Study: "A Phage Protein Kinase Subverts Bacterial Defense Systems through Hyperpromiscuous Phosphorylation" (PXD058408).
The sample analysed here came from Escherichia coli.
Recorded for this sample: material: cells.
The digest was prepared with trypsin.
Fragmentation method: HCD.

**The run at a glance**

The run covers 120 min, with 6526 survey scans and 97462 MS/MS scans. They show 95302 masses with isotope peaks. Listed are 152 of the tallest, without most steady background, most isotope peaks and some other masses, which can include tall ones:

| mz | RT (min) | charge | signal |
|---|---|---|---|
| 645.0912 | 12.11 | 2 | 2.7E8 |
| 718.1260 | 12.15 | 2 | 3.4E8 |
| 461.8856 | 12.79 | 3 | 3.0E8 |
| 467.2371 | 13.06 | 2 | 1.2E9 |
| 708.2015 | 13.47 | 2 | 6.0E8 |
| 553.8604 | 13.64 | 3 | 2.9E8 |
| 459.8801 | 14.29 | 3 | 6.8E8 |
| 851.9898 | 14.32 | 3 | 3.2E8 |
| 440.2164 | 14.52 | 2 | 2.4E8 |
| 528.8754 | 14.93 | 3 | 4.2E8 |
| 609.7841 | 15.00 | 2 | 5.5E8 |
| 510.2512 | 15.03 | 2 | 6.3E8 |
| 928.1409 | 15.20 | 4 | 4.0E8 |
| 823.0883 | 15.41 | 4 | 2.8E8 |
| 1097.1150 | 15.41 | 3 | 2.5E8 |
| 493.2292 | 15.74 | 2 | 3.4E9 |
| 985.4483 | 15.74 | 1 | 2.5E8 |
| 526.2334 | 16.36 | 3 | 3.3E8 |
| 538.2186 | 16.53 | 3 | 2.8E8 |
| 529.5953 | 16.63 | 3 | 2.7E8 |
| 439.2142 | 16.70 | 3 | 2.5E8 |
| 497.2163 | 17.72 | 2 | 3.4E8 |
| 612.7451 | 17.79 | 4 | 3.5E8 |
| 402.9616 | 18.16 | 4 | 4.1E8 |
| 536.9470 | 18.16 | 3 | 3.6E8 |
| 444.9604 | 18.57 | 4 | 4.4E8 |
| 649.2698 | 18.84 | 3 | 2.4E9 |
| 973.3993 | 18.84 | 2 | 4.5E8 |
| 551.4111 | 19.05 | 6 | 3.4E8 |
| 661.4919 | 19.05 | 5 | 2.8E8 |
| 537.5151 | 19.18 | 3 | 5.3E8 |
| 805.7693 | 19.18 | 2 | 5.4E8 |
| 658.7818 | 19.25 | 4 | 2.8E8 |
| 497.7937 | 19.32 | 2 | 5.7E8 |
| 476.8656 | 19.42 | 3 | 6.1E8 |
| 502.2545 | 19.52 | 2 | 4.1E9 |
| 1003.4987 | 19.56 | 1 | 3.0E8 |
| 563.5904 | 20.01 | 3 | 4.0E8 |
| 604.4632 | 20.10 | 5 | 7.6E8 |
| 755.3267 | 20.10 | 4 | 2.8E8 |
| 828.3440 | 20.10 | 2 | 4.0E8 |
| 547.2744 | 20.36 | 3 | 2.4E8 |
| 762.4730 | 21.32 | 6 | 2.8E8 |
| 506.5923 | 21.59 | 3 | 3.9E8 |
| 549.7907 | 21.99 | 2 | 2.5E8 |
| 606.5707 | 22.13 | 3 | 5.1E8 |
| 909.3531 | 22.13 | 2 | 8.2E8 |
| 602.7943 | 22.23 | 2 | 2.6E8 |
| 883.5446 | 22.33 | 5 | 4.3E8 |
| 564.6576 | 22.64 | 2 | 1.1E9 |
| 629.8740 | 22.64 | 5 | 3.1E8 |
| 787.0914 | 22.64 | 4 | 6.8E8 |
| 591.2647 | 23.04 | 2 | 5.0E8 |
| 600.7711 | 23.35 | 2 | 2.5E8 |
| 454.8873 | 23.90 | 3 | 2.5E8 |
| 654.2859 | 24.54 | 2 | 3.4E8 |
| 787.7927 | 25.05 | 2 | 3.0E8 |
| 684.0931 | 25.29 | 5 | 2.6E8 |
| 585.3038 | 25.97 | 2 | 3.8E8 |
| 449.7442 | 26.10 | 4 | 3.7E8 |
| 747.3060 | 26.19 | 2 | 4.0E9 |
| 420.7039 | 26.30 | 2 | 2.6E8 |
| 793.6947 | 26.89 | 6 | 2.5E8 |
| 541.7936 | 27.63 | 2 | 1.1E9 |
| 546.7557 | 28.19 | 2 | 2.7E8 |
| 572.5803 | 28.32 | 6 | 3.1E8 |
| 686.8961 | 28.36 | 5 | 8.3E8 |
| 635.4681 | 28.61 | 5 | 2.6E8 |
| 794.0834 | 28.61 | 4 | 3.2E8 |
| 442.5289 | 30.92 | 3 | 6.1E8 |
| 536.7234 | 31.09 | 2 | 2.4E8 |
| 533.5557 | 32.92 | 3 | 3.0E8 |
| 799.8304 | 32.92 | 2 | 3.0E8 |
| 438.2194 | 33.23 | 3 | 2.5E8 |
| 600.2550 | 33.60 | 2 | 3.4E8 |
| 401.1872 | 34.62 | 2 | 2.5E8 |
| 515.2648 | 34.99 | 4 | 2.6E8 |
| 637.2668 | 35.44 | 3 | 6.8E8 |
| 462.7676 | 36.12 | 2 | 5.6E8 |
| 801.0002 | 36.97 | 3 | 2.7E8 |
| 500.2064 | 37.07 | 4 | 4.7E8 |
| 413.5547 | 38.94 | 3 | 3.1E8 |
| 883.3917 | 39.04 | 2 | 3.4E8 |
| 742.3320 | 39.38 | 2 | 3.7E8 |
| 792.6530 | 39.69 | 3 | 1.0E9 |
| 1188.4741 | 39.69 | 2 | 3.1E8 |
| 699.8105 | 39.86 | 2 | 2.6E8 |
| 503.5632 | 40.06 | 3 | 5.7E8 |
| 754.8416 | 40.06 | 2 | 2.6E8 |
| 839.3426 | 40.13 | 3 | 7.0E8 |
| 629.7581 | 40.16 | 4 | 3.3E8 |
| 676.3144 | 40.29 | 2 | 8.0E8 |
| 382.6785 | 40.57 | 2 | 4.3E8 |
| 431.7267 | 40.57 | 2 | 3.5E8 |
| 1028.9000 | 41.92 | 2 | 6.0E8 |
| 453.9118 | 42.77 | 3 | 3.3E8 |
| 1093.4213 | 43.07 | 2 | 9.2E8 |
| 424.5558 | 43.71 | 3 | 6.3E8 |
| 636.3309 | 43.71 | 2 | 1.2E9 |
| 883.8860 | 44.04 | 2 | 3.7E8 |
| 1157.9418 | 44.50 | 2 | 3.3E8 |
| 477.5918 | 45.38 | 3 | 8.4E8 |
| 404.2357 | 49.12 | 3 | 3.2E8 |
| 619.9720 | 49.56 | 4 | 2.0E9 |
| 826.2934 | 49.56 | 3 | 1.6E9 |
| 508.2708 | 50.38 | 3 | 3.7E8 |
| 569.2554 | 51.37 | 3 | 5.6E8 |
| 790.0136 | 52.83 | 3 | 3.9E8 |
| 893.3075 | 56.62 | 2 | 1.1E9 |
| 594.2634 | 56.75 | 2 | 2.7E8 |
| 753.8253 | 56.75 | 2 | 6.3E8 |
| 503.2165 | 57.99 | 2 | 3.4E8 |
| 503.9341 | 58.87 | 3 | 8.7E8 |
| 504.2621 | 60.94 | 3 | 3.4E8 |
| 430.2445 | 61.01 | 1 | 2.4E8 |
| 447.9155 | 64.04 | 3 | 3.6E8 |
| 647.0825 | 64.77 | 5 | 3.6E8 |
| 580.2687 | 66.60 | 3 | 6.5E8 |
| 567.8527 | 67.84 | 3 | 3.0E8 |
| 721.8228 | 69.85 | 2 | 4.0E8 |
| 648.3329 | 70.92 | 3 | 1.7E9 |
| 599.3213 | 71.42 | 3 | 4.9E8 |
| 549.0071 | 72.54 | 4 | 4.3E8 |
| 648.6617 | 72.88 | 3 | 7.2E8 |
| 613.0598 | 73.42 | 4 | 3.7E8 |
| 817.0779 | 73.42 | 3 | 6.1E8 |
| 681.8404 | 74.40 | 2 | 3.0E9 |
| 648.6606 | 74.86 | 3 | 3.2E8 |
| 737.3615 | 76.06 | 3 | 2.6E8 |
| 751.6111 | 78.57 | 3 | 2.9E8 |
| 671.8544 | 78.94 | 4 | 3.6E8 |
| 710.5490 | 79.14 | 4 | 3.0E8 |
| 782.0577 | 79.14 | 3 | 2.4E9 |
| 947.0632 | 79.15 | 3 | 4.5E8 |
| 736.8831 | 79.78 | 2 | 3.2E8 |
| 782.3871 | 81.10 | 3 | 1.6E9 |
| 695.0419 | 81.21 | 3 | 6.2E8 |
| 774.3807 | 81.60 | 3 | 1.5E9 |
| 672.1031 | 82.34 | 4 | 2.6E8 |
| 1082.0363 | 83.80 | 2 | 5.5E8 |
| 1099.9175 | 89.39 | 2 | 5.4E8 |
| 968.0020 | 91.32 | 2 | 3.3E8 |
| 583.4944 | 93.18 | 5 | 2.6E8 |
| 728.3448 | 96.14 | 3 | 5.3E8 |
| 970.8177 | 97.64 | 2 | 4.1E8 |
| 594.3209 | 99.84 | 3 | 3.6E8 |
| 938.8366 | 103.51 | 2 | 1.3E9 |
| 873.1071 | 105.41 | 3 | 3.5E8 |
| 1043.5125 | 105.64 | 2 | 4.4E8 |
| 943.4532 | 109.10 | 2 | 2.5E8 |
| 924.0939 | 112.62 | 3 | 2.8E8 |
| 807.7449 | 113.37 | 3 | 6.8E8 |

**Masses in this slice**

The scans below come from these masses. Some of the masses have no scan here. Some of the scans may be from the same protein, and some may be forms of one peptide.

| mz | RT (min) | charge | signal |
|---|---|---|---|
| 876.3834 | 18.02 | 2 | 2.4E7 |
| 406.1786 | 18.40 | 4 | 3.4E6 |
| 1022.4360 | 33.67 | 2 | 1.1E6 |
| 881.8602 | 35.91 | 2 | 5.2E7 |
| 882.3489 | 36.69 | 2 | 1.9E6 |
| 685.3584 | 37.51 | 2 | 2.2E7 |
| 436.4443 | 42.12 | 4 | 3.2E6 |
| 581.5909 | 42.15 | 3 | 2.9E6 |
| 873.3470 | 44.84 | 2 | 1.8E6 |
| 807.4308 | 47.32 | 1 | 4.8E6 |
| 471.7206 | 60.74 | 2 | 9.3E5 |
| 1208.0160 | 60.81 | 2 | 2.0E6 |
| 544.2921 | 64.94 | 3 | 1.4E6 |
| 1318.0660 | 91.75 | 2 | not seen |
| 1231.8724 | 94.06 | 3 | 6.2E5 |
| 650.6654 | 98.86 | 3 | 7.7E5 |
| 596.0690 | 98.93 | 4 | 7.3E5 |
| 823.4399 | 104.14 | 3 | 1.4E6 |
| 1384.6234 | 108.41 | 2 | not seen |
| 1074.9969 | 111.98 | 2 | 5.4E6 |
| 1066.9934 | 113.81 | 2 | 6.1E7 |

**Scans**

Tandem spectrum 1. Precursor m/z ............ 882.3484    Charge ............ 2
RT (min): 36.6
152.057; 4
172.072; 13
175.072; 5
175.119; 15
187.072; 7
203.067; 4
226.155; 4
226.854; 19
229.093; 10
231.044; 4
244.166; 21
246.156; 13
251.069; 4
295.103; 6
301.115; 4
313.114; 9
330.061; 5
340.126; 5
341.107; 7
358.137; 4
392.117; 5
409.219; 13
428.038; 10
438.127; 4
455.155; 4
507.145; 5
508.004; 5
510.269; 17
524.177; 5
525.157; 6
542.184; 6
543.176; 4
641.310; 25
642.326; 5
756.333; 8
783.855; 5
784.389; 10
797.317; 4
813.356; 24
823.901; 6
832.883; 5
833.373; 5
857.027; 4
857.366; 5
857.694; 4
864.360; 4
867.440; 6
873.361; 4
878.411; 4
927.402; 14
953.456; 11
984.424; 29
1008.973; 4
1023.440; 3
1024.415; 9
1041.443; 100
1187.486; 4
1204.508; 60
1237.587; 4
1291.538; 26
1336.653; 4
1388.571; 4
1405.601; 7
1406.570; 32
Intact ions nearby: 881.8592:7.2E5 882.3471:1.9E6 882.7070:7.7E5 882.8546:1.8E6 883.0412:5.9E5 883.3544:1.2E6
Interpreted peaks:
m/z 175.119: y1
m/z 246.156: y2
m/z 409.219: y3
m/z 510.269: y4
m/z 641.310: y5
m/z 756.333: y6
m/z 813.356: y7
m/z 927.402: y8
m/z 984.424: y9
m/z 1041.443: y10
m/z 1204.508: y11
m/z 1291.538: y12
m/z 1406.570: y13
m/z 172.072: b2
m/z 229.093: b3
m/z 358.137: b4
m/z 1023.440: y10-H2O
m/z 1024.415: y10-NH3
m/z 1187.486: y11-NH3
m/z 340.126: b4-H2O
m/z 341.107: b4-NH3
m/z 455.155: b5-H2O
m/z 542.184: b6-H2O
m/z 175.072: N[Deamidated]S-CO internal
m/z 187.072: GE internal
m/z 203.067: N[Deamidated]S internal
m/z 301.115: NGE internal
Match: GNGEN[Deamidated]SYGGNGDMTYAR - 98%

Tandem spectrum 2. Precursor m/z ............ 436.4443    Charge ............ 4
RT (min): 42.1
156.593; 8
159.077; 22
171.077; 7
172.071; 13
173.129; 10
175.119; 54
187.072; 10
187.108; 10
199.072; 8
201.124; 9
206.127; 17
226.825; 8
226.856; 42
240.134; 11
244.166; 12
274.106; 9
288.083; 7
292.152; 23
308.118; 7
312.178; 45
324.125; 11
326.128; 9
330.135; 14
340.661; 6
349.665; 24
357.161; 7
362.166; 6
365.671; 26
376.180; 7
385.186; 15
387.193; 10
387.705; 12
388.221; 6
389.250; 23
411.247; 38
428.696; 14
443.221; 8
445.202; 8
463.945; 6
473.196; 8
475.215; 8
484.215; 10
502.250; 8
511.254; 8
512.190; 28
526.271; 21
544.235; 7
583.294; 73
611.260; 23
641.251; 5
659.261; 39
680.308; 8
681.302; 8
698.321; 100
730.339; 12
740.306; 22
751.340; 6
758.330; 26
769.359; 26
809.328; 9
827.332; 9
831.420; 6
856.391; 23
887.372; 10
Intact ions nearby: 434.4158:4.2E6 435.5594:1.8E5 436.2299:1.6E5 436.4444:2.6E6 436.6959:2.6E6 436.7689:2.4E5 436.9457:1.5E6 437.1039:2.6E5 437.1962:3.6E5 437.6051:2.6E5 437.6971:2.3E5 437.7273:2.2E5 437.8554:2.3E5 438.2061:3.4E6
Interpreted peaks:
m/z 175.119: y1
m/z 312.178: y2
m/z 156.593: y2++
m/z 411.247: y3
m/z 206.127: y3++
m/z 526.271: y4
m/z 583.294: y5
m/z 292.152: y5++
m/z 698.321: y6
m/z 349.665: y6++
m/z 769.359: y7
m/z 385.186: y7++
m/z 856.391: y8
m/z 428.696: y8++
m/z 473.196: b4
m/z 544.235: b5
m/z 659.261: b6
m/z 330.135: b6++
m/z 758.330: b7
m/z 887.372: b8
m/z 680.308: y6-H2O
m/z 681.302: y6-NH3
m/z 340.661: y6-H2O++
m/z 376.180: y7-H2O++
m/z 484.215: y9-H2O++
m/z 641.251: b6-H2O
m/z 445.202: a4
m/z 730.339: a7
m/z 159.077: SA internal
m/z 187.072: AD internal
m/z 274.106: SAD internal
m/z 288.083: DGD internal
m/z 326.128: GMH internal
Match: FGMHADVESADGDVHR - 99%

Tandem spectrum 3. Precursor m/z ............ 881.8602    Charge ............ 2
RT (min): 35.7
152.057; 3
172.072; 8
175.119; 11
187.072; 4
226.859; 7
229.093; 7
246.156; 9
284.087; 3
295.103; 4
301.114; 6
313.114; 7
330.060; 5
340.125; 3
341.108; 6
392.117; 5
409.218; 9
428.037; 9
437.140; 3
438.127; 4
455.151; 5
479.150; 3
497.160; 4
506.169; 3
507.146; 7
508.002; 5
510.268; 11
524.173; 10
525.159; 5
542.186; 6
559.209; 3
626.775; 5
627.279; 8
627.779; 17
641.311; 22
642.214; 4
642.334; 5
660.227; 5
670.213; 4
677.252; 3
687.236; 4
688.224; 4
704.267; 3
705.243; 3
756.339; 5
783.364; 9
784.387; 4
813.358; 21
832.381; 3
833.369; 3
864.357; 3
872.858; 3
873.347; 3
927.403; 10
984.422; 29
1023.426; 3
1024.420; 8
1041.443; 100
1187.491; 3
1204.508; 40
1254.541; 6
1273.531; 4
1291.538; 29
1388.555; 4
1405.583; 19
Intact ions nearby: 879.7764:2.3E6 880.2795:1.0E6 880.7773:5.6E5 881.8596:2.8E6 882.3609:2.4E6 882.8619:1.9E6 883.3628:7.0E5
Against scan 1, this peptide measures about 0.98 Da lighter. Recurring here: scan 1's y5, y6, y7, y8, y9, y10, y11 and y12. Moved by the same mass: scan 1's y13 to 1405.583.
Interpreted peaks:
m/z 175.119: y1
m/z 246.156: y2
m/z 409.218: y3
m/z 510.268: y4
m/z 641.311: y5
m/z 756.339: y6
m/z 813.358: y7
m/z 927.403: y8
m/z 984.422: y9
m/z 1041.443: y10
m/z 1204.508: y11
m/z 1291.538: y12
m/z 1405.583: y13
m/z 172.072: b2
m/z 229.093: b3
m/z 559.209: b6
m/z 1023.426: y10-H2O
m/z 1024.420: y10-NH3
m/z 1187.491: y11-NH3
m/z 1273.531: y12-H2O
m/z 1388.555: y13-NH3
m/z 340.125: b4-H2O
m/z 341.108: b4-NH3
m/z 455.151: b5-NH3
m/z 542.186: b6-NH3
m/z 704.267: b7-H2O
m/z 705.243: b7-NH3
m/z 872.858: prec-H2O++
m/z 873.347: prec-NH3++
m/z 187.072: GE internal
m/z 301.114: NGE internal
Match: GNGENSYGGNGDMTYAR - 99%

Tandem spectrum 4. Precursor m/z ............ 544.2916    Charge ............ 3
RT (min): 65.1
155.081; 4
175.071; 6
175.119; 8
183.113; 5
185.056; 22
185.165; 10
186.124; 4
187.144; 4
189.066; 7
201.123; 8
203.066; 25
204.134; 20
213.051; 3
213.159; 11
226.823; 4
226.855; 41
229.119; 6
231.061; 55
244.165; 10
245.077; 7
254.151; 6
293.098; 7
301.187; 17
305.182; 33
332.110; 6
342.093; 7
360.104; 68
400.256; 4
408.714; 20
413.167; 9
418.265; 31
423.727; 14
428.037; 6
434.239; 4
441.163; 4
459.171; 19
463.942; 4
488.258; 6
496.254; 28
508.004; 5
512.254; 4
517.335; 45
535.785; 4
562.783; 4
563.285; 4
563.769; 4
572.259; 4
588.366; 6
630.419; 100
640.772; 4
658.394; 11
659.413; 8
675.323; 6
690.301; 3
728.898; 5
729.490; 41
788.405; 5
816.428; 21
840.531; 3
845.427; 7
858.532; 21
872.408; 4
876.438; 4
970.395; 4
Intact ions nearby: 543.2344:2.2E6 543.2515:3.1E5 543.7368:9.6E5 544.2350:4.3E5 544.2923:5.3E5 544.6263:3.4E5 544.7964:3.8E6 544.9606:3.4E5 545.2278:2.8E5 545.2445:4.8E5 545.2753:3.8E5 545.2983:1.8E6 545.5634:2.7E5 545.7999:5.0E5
Interpreted peaks:
m/z 204.134: y2
m/z 418.265: y4
m/z 588.366: y6
m/z 659.413: y7
m/z 728.898: y14++
m/z 175.071: b2
m/z 186.124: y2-H2O
m/z 400.256: y4-H2O
m/z 201.123: y4-NH3++
Match: SSYANHQALAGLTLGK - 90%
Further peaks fit a co-eluting peptide: DDEVIVLTGK/2 at m/z 544.80, with b2 231.061, y3 305.182, b3 360.104, b4 459.171, y5 517.335, b5 572.259, y6 630.419, y7 729.490, y8 858.532

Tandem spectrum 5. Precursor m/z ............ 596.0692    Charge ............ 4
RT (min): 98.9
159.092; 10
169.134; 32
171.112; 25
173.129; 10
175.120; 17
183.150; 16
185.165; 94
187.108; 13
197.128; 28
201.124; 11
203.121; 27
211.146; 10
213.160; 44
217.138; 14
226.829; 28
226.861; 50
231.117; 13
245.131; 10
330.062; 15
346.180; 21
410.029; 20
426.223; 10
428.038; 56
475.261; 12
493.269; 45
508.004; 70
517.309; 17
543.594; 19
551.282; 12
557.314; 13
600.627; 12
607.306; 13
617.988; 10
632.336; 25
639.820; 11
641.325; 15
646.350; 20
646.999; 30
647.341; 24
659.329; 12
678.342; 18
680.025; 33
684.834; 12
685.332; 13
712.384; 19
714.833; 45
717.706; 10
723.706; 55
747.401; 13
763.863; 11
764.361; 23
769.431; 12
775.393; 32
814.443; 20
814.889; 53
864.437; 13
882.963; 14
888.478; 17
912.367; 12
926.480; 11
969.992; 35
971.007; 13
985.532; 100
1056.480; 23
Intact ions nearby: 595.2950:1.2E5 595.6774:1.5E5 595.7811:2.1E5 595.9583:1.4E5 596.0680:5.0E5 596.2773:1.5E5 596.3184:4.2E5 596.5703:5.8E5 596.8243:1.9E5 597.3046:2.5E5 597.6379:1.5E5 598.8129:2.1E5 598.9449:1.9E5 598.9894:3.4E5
Interpreted peaks:
m/z 175.120: y1
m/z 517.309: y5
m/z 646.350: y6
m/z 775.393: y7
m/z 888.478: y8
m/z 985.532: y9
m/z 493.269: y9++
m/z 557.314: y10++
m/z 814.443: y15++
m/z 882.963: y16++
m/z 926.480: y17++
m/z 617.988: y17+++
m/z 969.992: y18++
m/z 646.999: y18+++
m/z 680.025: y19+++
m/z 723.706: y20+++
m/z 213.160: b2
m/z 747.401: b14++
m/z 185.165: a2
m/z 171.112: GL internal
m/z 183.150: PL-CO internal
m/z 187.108: VS internal
m/z 203.121: MV-CO internal
m/z 211.146: PL internal
m/z 217.138: LM-CO internal
m/z 231.117: MV internal
m/z 245.131: LM internal
Match: VLMVSSHTQDGLKPLEEALTGR - 99%

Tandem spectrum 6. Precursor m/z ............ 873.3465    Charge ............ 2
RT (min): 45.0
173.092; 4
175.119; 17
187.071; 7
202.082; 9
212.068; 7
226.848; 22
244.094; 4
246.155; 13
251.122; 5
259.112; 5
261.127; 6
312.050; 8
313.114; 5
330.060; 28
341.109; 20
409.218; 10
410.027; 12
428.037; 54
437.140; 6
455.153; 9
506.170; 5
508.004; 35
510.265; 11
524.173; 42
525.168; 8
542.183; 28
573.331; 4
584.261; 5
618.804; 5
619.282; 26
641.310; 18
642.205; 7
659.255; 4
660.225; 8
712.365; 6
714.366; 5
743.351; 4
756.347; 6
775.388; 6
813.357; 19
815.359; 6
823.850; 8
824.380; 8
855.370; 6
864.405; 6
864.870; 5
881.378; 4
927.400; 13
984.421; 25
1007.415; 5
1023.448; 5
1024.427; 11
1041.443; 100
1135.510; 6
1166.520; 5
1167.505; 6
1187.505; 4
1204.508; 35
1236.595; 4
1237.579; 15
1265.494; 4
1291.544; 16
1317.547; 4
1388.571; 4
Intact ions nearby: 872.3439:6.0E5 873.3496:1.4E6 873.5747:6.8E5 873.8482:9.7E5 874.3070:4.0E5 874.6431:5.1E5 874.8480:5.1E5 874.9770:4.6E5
Compared with scan 3, the neutral mass is about 17.03 Da lighter. Shared peaks include that scan's y4, y5, y7, y8, y9, y10, y11 and y12. Shifted by that mass: scan 3's b3 to 212.068, b6 to 542.183.
Interpreted peaks:
m/z 175.119: y1
m/z 246.155: y2
m/z 409.218: y3
m/z 510.265: y4
m/z 641.310: y5
m/z 813.357: y7
m/z 927.400: y8
m/z 984.421: y9
m/z 1041.443: y10
m/z 1204.508: y11
m/z 1291.544: y12
m/z 212.068: b3
m/z 341.109: b4
m/z 455.153: b5
m/z 542.183: b6
m/z 1024.427: y10-NH3
m/z 1388.571: y13-NH3
m/z 437.140: b5-H2O
m/z 524.173: b6-H2O
m/z 313.114: a4
m/z 187.071: GE internal
m/z 202.082: NS internal
m/z 244.094: EN internal
Match: GN[Ammonia-loss]GENSYGGNGDMTYAR - 70%

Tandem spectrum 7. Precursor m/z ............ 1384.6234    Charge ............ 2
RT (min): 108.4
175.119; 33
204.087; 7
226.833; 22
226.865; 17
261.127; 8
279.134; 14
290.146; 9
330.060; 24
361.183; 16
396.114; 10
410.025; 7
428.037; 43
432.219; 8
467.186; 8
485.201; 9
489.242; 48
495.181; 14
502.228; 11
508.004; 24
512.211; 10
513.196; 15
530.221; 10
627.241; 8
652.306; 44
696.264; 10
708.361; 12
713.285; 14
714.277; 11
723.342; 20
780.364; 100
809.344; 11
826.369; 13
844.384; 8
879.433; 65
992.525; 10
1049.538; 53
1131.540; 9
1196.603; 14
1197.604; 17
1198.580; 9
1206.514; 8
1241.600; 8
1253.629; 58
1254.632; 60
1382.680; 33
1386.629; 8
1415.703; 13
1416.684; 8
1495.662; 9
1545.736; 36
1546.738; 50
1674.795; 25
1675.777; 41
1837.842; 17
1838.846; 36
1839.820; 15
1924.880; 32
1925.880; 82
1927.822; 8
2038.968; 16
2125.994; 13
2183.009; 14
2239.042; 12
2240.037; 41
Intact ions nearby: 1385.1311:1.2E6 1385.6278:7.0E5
Interpreted peaks:
m/z 175.119: y1
m/z 290.146: y2
m/z 361.183: y3
m/z 432.219: y4
m/z 489.242: y5
m/z 652.306: y6
m/z 723.342: y7
m/z 780.364: y8
m/z 879.433: y9
m/z 992.525: y10
m/z 1049.538: y11
m/z 1196.603: y12
m/z 1253.629: y13
m/z 1382.680: y14
m/z 1545.736: y15
m/z 1837.842: y17
m/z 1924.880: y18
m/z 2239.042: y22
m/z 530.221: b6
m/z 844.384: b10
m/z 512.211: b6-H2O
m/z 513.196: b6-NH3
m/z 627.241: b8-NH3
m/z 713.285: b9-H2O
m/z 714.277: b9-NH3
m/z 826.369: b10-H2O
m/z 502.228: a6
m/z 1197.604: y12 isotope
m/z 1254.632: y13 isotope
m/z 1546.738: y15 isotope
m/z 1838.846: y17 isotope
Match: SNGDGVGGSISYEYEGFGIVGAYGAADR - 99%

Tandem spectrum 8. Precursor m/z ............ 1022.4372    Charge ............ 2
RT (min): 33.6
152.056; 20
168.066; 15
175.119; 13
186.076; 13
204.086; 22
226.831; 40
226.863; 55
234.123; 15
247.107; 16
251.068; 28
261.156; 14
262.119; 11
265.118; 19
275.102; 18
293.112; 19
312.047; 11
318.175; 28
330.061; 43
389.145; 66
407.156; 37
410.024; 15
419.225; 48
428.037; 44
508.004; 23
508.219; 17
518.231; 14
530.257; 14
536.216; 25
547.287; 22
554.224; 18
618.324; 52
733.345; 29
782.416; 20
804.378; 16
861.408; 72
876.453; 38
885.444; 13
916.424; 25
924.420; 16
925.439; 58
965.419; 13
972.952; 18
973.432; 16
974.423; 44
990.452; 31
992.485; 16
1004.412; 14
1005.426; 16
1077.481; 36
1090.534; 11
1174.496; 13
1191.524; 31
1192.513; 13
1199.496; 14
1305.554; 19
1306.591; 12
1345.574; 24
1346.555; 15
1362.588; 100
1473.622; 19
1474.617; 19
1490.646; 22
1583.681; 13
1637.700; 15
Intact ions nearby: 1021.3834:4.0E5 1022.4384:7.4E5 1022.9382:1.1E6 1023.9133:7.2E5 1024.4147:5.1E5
Interpreted peaks:
m/z 261.156: y2
m/z 318.175: y3
m/z 419.225: y4
m/z 547.287: y5
m/z 618.324: y6
m/z 733.345: y7
m/z 804.378: y8
m/z 861.408: y9
m/z 990.452: y10
m/z 1077.481: y11
m/z 1191.524: y12
m/z 1305.554: y13
m/z 1362.588: y14
m/z 1490.646: y15
m/z 1637.700: y16
m/z 293.112: b2
m/z 407.156: b3
m/z 554.224: b4
m/z 530.257: y5-NH3
m/z 973.432: y10-NH3
m/z 1174.496: y12-NH3
m/z 1345.574: y14-NH3
m/z 1473.622: y15-NH3
m/z 275.102: b2-H2O
m/z 389.145: b3-H2O
m/z 536.216: b4-H2O
m/z 265.118: a2
m/z 234.123: NF-CO internal
m/z 262.119: NF internal
m/z 1474.617: y15-NH3 isotope
Match: EYNFQGNNSEGADAQTGNK - 99%

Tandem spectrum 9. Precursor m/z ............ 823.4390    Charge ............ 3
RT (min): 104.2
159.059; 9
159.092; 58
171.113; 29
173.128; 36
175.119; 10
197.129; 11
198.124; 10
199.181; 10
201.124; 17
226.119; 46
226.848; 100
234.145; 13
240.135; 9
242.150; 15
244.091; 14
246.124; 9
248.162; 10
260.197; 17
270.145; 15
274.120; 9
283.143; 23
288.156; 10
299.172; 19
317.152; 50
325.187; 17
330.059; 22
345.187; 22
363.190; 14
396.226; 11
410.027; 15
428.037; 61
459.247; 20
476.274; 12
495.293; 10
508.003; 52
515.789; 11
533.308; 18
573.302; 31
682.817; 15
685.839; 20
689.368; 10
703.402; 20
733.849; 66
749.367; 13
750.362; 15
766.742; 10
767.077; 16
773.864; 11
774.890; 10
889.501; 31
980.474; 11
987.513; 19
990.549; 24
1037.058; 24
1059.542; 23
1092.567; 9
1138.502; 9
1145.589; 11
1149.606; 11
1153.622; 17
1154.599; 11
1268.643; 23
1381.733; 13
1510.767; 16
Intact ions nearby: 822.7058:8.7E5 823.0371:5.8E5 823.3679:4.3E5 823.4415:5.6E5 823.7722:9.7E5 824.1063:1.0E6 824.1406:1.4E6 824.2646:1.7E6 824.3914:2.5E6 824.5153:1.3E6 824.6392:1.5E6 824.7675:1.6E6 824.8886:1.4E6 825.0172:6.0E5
Interpreted peaks:
m/z 234.145: y2
m/z 363.190: y3
m/z 476.274: y4
m/z 703.402: y6
m/z 889.501: y8
m/z 990.549: y9
m/z 1153.622: y10
m/z 1268.643: y11
m/z 1381.733: y12
m/z 1510.767: y13
m/z 987.513: y18++
m/z 1037.058: y19++
m/z 1149.606: y21++
m/z 766.742: y21+++
m/z 171.113: b2
m/z 396.226: b4
m/z 495.293: b5
m/z 459.247: y4-NH3
m/z 1092.567: y20-NH3++
m/z 270.145: TSV-H2O internal
m/z 288.156: TSV internal
m/z 299.172: QVA internal
m/z 325.187: PQV internal
m/z 767.077: y21+++ isotope
Match: GLPQVAVGHVELDYTSVNLIESK - 99%

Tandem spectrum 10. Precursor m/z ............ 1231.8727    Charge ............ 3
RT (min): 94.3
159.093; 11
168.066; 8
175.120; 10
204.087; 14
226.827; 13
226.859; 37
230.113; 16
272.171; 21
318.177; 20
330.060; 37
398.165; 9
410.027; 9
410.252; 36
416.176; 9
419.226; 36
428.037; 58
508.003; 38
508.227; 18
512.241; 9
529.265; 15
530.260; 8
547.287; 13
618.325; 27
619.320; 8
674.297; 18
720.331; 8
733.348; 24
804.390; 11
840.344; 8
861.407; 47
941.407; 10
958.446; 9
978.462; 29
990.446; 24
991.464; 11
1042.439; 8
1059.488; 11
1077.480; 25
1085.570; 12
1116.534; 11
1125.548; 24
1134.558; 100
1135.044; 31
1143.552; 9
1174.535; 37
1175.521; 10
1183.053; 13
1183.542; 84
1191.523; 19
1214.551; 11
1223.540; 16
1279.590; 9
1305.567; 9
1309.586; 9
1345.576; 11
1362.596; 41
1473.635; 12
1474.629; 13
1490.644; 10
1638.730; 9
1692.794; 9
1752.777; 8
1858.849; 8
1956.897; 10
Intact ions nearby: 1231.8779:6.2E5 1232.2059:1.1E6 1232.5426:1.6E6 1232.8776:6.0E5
Against scan 8, this peptide measures about 1649.74 Da heavier. Shared peaks include that scan's y8, y9, y10, y11, y12, y13, y14 and y15.
Interpreted peaks:
m/z 318.177: y3
m/z 419.226: y4
m/z 547.287: y5
m/z 618.325: y6
m/z 733.348: y7
m/z 804.390: y8
m/z 861.407: y9
m/z 990.446: y10
m/z 1077.480: y11
m/z 1191.523: y12
m/z 1305.567: y13
m/z 1362.596: y14
m/z 1490.644: y15
m/z 416.176: b4
m/z 529.265: b5
m/z 958.446: b9
m/z 1059.488: b10
m/z 1116.534: b11
m/z 1279.590: b12
m/z 530.260: y5-NH3
m/z 1345.576: y14-NH3
m/z 1473.635: y15-NH3
m/z 398.165: b4-H2O
m/z 512.241: b5-NH3
m/z 941.407: b9-NH3
m/z 159.093: immonium W
m/z 1474.629: y15-NH3 isotope
Match: GETQINSDLTGYGQWEYNFQGNNSEGADAQTGNK - 99%

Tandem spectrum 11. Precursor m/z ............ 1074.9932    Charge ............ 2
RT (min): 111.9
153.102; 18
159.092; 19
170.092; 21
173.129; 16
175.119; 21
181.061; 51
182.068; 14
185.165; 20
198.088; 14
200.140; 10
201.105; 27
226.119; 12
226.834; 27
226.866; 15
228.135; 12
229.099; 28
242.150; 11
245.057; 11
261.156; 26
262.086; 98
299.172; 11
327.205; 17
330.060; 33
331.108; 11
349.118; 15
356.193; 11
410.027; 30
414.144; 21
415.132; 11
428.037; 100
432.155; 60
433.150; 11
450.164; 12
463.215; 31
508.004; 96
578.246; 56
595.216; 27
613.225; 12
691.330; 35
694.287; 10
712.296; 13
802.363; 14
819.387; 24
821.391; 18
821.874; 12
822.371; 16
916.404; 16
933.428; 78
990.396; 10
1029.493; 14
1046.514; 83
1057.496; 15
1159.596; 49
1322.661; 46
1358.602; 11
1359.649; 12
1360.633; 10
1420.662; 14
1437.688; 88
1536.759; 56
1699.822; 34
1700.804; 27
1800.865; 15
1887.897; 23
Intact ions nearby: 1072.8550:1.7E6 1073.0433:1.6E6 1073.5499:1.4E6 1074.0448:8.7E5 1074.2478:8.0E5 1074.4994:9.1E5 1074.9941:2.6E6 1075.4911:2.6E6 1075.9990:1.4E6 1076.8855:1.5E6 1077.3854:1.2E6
Interpreted peaks:
m/z 261.156: y2
m/z 463.215: y4
m/z 578.246: y5
m/z 691.330: y6
m/z 819.387: y7
m/z 933.428: y8
m/z 1046.514: y9
m/z 1159.596: y10
m/z 1322.661: y11
m/z 1437.688: y12
m/z 1536.759: y13
m/z 1699.822: y14
m/z 1800.865: y15
m/z 1887.897: y16
m/z 262.086: b2
m/z 349.118: b3
m/z 450.164: b4
m/z 613.225: b5
m/z 712.296: b6
m/z 990.396: b8
m/z 802.363: y7-NH3
m/z 916.404: y8-NH3
m/z 1029.493: y9-NH3
m/z 1420.662: y12-NH3
m/z 198.088: b2-CH4SO
m/z 245.057: b2-NH3
m/z 331.108: b3-H2O
m/z 432.155: b4-H2O
m/z 595.216: b5-H2O
m/z 694.287: b6-H2O
m/z 200.140: IN-CO internal
m/z 228.135: IN internal
m/z 242.150: QI internal
m/z 356.193: INQ internal
Match: NM[Oxidation]STYVDYIINQIDSDNK - 99%

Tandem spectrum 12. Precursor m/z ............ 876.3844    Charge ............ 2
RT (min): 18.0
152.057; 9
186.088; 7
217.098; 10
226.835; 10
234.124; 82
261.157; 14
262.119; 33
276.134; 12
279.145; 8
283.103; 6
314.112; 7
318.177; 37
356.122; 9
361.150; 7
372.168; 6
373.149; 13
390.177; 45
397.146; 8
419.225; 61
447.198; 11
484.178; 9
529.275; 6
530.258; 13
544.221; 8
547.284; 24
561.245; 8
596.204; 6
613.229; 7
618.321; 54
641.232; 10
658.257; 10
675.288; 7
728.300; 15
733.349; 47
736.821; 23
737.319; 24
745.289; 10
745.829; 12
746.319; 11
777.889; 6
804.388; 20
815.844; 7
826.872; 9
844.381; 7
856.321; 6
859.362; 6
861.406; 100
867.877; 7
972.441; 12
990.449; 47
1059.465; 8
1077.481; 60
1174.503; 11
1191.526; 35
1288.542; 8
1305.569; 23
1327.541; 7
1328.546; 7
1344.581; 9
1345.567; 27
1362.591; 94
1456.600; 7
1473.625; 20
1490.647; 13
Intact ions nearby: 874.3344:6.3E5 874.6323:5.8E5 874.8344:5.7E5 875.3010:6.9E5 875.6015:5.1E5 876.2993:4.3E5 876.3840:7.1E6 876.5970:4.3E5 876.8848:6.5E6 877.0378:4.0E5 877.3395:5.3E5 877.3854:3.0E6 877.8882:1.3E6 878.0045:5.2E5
Against scan 8, the neutral mass is about 292.11 Da lighter. Shared peaks include that scan's y8, y9, y10, y11, y12, y13, y14 and y15. Shifted by that mass: scan 8's b4 to 262.119 (b2 here).
Interpreted peaks:
m/z 261.157: y2
m/z 318.177: y3
m/z 419.225: y4
m/z 547.284: y5
m/z 618.321: y6
m/z 733.349: y7
m/z 804.388: y8
m/z 861.406: y9
m/z 990.449: y10
m/z 1077.481: y11
m/z 1191.526: y12
m/z 1305.569: y13
m/z 1362.591: y14
m/z 1490.647: y15
m/z 745.829: y15++
m/z 262.119: b2
m/z 390.177: b3
m/z 447.198: b4
m/z 561.245: b5
m/z 675.288: b6
m/z 529.275: y5-H2O
m/z 530.258: y5-NH3
m/z 844.381: y9-NH3
m/z 972.441: y10-H2O
m/z 1059.465: y11-H2O
m/z 1174.503: y12-NH3
m/z 1288.542: y13-NH3
m/z 1344.581: y14-H2O
m/z 1345.567: y14-NH3
m/z 736.821: y15-H2O++
m/z 737.319: y15-NH3++
m/z 372.168: b3-H2O
m/z 373.149: b3-NH3
m/z 544.221: b5-NH3
m/z 658.257: b6-NH3
m/z 745.289: b7-NH3
m/z 234.124: a2
m/z 867.877: prec-NH3++
m/z 186.088: QG internal
m/z 276.134: FQ internal
Match: NFQGNNSEGADAQTGNK - 99%

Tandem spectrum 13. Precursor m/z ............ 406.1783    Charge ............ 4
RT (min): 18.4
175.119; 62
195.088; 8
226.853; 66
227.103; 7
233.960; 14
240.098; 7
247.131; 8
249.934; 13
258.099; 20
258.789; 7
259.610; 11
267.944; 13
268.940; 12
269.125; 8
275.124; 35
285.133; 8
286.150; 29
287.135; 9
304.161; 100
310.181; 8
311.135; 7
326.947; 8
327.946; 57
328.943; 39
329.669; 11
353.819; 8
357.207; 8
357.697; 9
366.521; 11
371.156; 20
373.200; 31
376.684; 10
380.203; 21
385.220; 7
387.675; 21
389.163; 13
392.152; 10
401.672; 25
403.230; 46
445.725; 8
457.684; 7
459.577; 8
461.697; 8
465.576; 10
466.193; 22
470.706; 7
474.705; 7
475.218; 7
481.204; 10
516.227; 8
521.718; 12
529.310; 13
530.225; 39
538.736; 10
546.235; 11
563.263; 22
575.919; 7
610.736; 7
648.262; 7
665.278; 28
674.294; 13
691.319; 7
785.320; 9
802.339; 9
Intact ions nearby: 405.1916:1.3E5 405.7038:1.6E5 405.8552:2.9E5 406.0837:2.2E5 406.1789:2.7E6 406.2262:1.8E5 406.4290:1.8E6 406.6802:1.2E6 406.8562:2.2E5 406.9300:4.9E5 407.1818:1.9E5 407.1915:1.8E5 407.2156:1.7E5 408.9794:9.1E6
Interpreted peaks:
m/z 175.119: y1
m/z 304.161: y2
m/z 403.230: y3
m/z 563.263: y4
m/z 691.319: y5
m/z 674.294: y10++
m/z 275.124: b2
m/z 389.163: b3
m/z 195.088: b3++
m/z 259.610: b4++
m/z 665.278: b5
m/z 802.339: b6
m/z 401.672: b6++
m/z 466.193: b7++
m/z 311.135: b7+++
m/z 530.225: b8++
m/z 353.819: b8+++
m/z 286.150: y2-H2O
m/z 287.135: y2-NH3
m/z 385.220: y3-H2O
m/z 546.235: y4-NH3
m/z 470.706: y7-NH3++
m/z 371.156: b3-H2O
m/z 648.262: b5-NH3
m/z 785.320: b6-NH3
m/z 457.684: b7-NH3++
m/z 521.718: b8-NH3++
m/z 247.131: a2
m/z 285.133: FH internal
Match: HHNEFHEQC[Carbamidomethyl]VER - 99%

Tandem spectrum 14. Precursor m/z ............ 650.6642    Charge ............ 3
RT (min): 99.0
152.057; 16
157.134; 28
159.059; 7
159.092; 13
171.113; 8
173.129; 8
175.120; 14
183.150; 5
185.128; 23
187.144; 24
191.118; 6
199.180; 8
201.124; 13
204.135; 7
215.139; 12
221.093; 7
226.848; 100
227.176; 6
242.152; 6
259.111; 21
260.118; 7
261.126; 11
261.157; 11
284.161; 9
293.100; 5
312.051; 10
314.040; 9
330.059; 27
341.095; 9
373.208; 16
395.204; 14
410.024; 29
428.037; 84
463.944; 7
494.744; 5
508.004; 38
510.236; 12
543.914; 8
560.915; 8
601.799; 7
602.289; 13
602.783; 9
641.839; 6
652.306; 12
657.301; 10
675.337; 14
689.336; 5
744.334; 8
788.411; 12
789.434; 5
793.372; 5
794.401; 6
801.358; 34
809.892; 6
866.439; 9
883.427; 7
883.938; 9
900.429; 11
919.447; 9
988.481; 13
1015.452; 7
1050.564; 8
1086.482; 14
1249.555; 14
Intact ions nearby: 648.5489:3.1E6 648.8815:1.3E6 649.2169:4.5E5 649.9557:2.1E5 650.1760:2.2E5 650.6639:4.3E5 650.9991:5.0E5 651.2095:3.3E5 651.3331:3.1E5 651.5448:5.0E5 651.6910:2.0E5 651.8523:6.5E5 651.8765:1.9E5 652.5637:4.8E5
Interpreted peaks:
m/z 175.120: y1
m/z 395.204: y3
m/z 510.236: y4
m/z 657.301: y5
m/z 744.334: y6
m/z 801.358: y7
m/z 900.429: y8
m/z 1015.452: y9
m/z 1086.482: y10
m/z 1249.555: y11
m/z 689.336: y12++
m/z 809.892: y15++
m/z 883.427: y16++
m/z 185.128: b2
m/z 1050.564: b10
m/z 157.134: a2
m/z 242.152: AGL internal
Match: LAFAGLKYADVGSFDYGR - 99%

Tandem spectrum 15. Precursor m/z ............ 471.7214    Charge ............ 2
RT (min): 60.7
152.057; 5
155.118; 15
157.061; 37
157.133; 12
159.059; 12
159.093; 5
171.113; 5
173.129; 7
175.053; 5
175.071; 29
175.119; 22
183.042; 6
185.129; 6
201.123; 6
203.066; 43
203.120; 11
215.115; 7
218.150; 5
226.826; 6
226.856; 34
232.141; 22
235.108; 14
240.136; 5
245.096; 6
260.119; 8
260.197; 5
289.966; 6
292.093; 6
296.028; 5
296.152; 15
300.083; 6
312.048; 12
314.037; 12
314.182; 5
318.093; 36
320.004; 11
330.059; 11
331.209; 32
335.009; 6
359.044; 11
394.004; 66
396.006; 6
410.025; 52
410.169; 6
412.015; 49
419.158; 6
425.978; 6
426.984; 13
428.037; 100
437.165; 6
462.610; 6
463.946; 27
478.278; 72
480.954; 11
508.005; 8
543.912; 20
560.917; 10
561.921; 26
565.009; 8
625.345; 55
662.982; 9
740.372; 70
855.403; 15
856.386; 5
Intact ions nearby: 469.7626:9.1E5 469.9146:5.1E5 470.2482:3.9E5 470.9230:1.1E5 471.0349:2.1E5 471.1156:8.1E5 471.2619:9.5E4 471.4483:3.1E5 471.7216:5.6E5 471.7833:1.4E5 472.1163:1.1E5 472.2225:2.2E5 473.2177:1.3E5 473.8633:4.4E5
Interpreted peaks:
m/z 175.119: y1
m/z 232.141: y2
m/z 331.209: y3
m/z 478.278: y4
m/z 625.345: y5
m/z 740.372: y6
m/z 855.403: y7
m/z 203.066: b2
m/z 318.093: b3
m/z 215.115: y2-NH3
m/z 314.182: y3-NH3
m/z 300.083: b3-H2O
m/z 175.071: a2
m/z 410.169: DFF internal
Match: SDDFFVGR - 99%

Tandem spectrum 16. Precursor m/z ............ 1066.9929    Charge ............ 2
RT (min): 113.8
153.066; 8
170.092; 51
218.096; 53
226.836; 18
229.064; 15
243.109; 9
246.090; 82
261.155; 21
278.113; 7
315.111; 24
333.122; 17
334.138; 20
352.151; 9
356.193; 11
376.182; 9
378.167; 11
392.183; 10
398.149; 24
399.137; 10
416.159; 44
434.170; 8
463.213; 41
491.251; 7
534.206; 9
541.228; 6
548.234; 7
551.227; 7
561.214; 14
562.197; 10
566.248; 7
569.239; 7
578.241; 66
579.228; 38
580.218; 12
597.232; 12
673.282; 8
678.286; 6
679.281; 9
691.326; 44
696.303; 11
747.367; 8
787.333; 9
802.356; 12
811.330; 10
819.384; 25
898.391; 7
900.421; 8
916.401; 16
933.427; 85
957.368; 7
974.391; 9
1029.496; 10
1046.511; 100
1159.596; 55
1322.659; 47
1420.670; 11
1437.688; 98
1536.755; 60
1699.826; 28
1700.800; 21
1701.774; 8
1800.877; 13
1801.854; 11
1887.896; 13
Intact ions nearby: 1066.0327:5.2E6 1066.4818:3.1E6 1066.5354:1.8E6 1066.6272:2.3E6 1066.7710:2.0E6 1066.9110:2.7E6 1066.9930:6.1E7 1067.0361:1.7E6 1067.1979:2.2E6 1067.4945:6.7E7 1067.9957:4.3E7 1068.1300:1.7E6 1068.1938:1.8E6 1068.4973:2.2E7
Relative to scan 11, this peptide measures about 16.00 Da lighter. Shared peaks include that scan's y9, y10, y11, y12, y13, y14, y15 and y16. Shifted by that mass: scan 11's b2 to 246.090, b3 to 333.122, b4 to 434.170, b5 to 597.232, b6 to 696.303.
Interpreted peaks:
m/z 261.155: y2
m/z 376.182: y3
m/z 463.213: y4
m/z 578.241: y5
m/z 691.326: y6
m/z 819.384: y7
m/z 933.427: y8
m/z 1046.511: y9
m/z 1159.596: y10
m/z 1322.659: y11
m/z 1437.688: y12
m/z 1536.755: y13
m/z 1699.826: y14
m/z 1800.877: y15
m/z 1887.896: y16
m/z 246.090: b2
m/z 333.122: b3
m/z 434.170: b4
m/z 597.232: b5
m/z 696.303: b6
m/z 811.330: b7
m/z 974.391: b8
m/z 561.214: y5-NH3
m/z 802.356: y7-NH3
m/z 916.401: y8-NH3
m/z 1420.670: y12-NH3
m/z 229.064: b2-NH3
m/z 315.111: b3-H2O
m/z 416.159: b4-H2O
m/z 579.228: b5-H2O
m/z 678.286: b6-H2O
m/z 679.281: b6-NH3
m/z 957.368: b8-NH3
m/z 218.096: a2
m/z 569.239: a5
m/z 243.109: NQ internal
m/z 334.138: STY-H2O internal
m/z 352.151: STY internal
m/z 356.193: INQ internal
m/z 378.167: YVD internal
m/z 392.183: DYI internal
m/z 491.251: VDYI internal
m/z 541.228: YVDY internal
Match: NMSTYVDYIINQIDSDNK - 99%

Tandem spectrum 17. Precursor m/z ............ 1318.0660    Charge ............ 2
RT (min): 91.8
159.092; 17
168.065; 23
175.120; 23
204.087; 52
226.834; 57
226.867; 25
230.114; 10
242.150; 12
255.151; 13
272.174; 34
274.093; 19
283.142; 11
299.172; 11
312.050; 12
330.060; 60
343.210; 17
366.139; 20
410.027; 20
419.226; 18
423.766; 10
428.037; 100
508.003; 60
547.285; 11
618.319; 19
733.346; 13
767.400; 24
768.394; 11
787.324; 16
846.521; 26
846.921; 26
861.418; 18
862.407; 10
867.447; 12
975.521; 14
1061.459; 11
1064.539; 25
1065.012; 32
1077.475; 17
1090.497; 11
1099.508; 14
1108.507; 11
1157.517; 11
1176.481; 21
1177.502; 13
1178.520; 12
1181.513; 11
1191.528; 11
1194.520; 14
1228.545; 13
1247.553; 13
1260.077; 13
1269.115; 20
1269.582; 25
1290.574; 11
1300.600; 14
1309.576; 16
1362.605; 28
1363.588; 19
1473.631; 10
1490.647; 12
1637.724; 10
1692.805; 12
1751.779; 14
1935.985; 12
Compared with scan 8, the neutral mass is about 591.26 Da heavier. The peaks in common include that scan's y6, y7, y9, y11, y12, y14, y15 and y16.
Interpreted peaks:
m/z 419.226: y4
m/z 547.285: y5
m/z 618.319: y6
m/z 733.346: y7
m/z 861.418: y9
m/z 1077.475: y11
m/z 1191.528: y12
m/z 1362.605: y14
m/z 1490.647: y15
m/z 1637.724: y16
m/z 1751.779: y17
m/z 1473.631: y15-NH3
m/z 159.092: immonium W
Match: GYGQWEYNFQGNNSEGADAQTGNK - 90%

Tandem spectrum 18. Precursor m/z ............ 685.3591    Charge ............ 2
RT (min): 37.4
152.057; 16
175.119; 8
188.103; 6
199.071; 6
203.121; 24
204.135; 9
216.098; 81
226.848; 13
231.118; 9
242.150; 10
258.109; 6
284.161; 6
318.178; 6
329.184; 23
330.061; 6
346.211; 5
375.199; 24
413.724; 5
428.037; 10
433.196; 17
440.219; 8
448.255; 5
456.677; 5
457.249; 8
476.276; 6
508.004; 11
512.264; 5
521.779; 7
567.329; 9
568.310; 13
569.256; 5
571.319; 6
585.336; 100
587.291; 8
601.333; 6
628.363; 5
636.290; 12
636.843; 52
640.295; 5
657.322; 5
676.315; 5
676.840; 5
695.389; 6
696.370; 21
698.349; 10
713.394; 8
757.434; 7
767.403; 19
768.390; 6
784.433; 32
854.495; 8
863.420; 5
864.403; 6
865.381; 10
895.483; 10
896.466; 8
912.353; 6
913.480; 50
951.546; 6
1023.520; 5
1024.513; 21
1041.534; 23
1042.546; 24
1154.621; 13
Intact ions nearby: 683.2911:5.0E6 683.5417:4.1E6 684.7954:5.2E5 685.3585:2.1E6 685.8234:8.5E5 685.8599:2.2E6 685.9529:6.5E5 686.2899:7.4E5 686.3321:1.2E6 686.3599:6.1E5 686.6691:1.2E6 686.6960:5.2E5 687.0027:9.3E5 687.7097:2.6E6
Interpreted peaks:
m/z 204.135: y2
m/z 318.178: y3
m/z 375.199: y4
m/z 585.336: y6
m/z 713.394: y7
m/z 784.433: y8
m/z 913.480: y9
m/z 1041.534: y10
m/z 1154.621: y11
m/z 216.098: b2
m/z 329.184: b3
m/z 657.322: b6
m/z 568.310: y6-NH3
m/z 696.370: y7-NH3
m/z 767.403: y8-NH3
m/z 1023.520: y10-H2O
m/z 1024.513: y10-NH3
m/z 512.264: y10-H2O++
m/z 199.071: b2-NH3
m/z 440.219: b4-NH3
m/z 569.256: b5-NH3
m/z 640.295: b6-NH3
m/z 188.103: a2
m/z 676.840: prec-NH3++
m/z 242.150: LQ internal
m/z 258.109: QE internal
m/z 1042.546: y10 isotope
Match: TNLQEAQPLGNGK - 99%

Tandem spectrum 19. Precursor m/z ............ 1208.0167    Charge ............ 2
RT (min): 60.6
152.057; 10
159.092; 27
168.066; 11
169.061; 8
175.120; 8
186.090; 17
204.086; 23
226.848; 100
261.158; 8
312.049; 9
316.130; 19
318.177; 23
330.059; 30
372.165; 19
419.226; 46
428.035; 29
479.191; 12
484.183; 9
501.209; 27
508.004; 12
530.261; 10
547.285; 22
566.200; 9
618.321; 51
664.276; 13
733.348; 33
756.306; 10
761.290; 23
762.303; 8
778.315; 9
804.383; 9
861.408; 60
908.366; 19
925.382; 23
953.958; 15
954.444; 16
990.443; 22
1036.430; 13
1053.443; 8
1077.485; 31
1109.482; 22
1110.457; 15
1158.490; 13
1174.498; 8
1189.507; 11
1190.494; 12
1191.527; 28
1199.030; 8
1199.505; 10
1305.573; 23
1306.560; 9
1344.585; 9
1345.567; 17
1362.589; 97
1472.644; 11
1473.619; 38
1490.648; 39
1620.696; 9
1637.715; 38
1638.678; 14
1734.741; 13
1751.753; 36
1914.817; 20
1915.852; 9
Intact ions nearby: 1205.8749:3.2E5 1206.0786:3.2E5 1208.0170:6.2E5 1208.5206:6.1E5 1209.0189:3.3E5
Compared with scan 17, this peptide measures about 220.10 Da lighter. Shared peaks include that scan's y7, y9, y11, y12, y14, y15, y16 and y17.
Interpreted peaks:
m/z 261.158: y2
m/z 318.177: y3
m/z 419.226: y4
m/z 547.285: y5
m/z 618.321: y6
m/z 733.348: y7
m/z 804.383: y8
m/z 861.408: y9
m/z 990.443: y10
m/z 1077.485: y11
m/z 1191.527: y12
m/z 1305.573: y13
m/z 1362.589: y14
m/z 1490.648: y15
m/z 1637.715: y16
m/z 1751.753: y17
m/z 1914.817: y18
m/z 186.090: b2
m/z 372.165: b3
m/z 501.209: b4
m/z 664.276: b5
m/z 778.315: b6
m/z 925.382: b7
m/z 1053.443: b8
m/z 1110.457: b9
m/z 530.261: y5-NH3
m/z 1174.498: y12-NH3
m/z 1344.585: y14-H2O
m/z 1345.567: y14-NH3
m/z 1472.644: y15-H2O
m/z 1473.619: y15-NH3
m/z 1620.696: y16-NH3
m/z 1734.741: y17-NH3
m/z 169.061: b2-NH3
m/z 484.183: b4-NH3
m/z 761.290: b6-NH3
m/z 908.366: b7-NH3
m/z 1036.430: b8-NH3
m/z 1199.505: prec-NH3++
m/z 316.130: WE internal
m/z 479.191: WEY internal
m/z 159.092: immonium W
Match: GQWEYNFQGNNSEGADAQTGNK - 99%

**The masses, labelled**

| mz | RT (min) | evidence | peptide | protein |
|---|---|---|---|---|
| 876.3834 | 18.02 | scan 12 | NFQGNNSEGADAQTGNK | ompF |
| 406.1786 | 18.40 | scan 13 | HHNEFHEQC[Carbamidomethyl]VER | queF |
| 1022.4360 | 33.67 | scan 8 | EYNFQGNNSEGADAQTGNK | ompF |
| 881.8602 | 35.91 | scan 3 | GNGENSYGGNGDMTYAR | ompF |
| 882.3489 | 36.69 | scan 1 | GNGEN[Deamidated]SYGGNGDMTYAR | ompF |
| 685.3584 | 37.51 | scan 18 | TNLQEAQPLGNGK | ompF |
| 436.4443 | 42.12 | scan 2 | FGMHADVESADGDVHR | rsgA |
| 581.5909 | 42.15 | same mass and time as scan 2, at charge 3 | FGMHADVESADGDVHR | rsgA |
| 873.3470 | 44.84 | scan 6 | GN[Ammonia-loss]GENSYGGNGDMTYAR (uncertain) | ompF, if the peptide is right |
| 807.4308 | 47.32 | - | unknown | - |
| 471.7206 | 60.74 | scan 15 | SDDFFVGR | ompF |
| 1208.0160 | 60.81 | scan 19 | GQWEYNFQGNNSEGADAQTGNK | ompF |
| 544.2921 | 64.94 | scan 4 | SSYANHQALAGLTLGK | queF |
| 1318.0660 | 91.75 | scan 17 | GYGQWEYNFQGNNSEGADAQTGNK | ompF |
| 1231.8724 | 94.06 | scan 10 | GETQINSDLTGYGQWEYNFQGNNSEGADAQTGNK | ompF |
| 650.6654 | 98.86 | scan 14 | LAFAGLKYADVGSFDYGR | ompF |
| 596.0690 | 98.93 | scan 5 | VLMVSSHTQDGLKPLEEALTGR | rsgA |
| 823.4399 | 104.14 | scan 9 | GLPQVAVGHVELDYTSVNLIESK | queF |
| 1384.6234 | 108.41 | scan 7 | SNGDGVGGSISYEYEGFGIVGAYGAADR | ompF |
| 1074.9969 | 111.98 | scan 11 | NM[Oxidation]STYVDYIINQIDSDNK | ompF |
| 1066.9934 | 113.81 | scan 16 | NMSTYVDYIINQIDSDNK | ompF |

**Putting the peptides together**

- Scans 1, 3, 7, 8, 10, 11, 12, 14, 15, 16, 17, 18 and 19: 11 peptides of Outer membrane porin F (ompF, P02931). These scans cover residues 48-64, 69-102, 105-122, 147-154, 191-231 and 328-345 of its 362 residues. Scan 6 may belong here too.
- Scans 2 and 5: 2 peptides of Small ribosomal subunit biogenesis GTPase RsgA (rsgA, P39286). These scans cover residues 48-63 and 187-208 of its 350 residues.
- Scans 4, 9 and 13: 3 peptides of NADPH-dependent 7-cyano-7-deazaguanine reductase (queF, Q8X6S9). These scans cover residues 2-17, 69-91 and 224-235 of its 282 residues.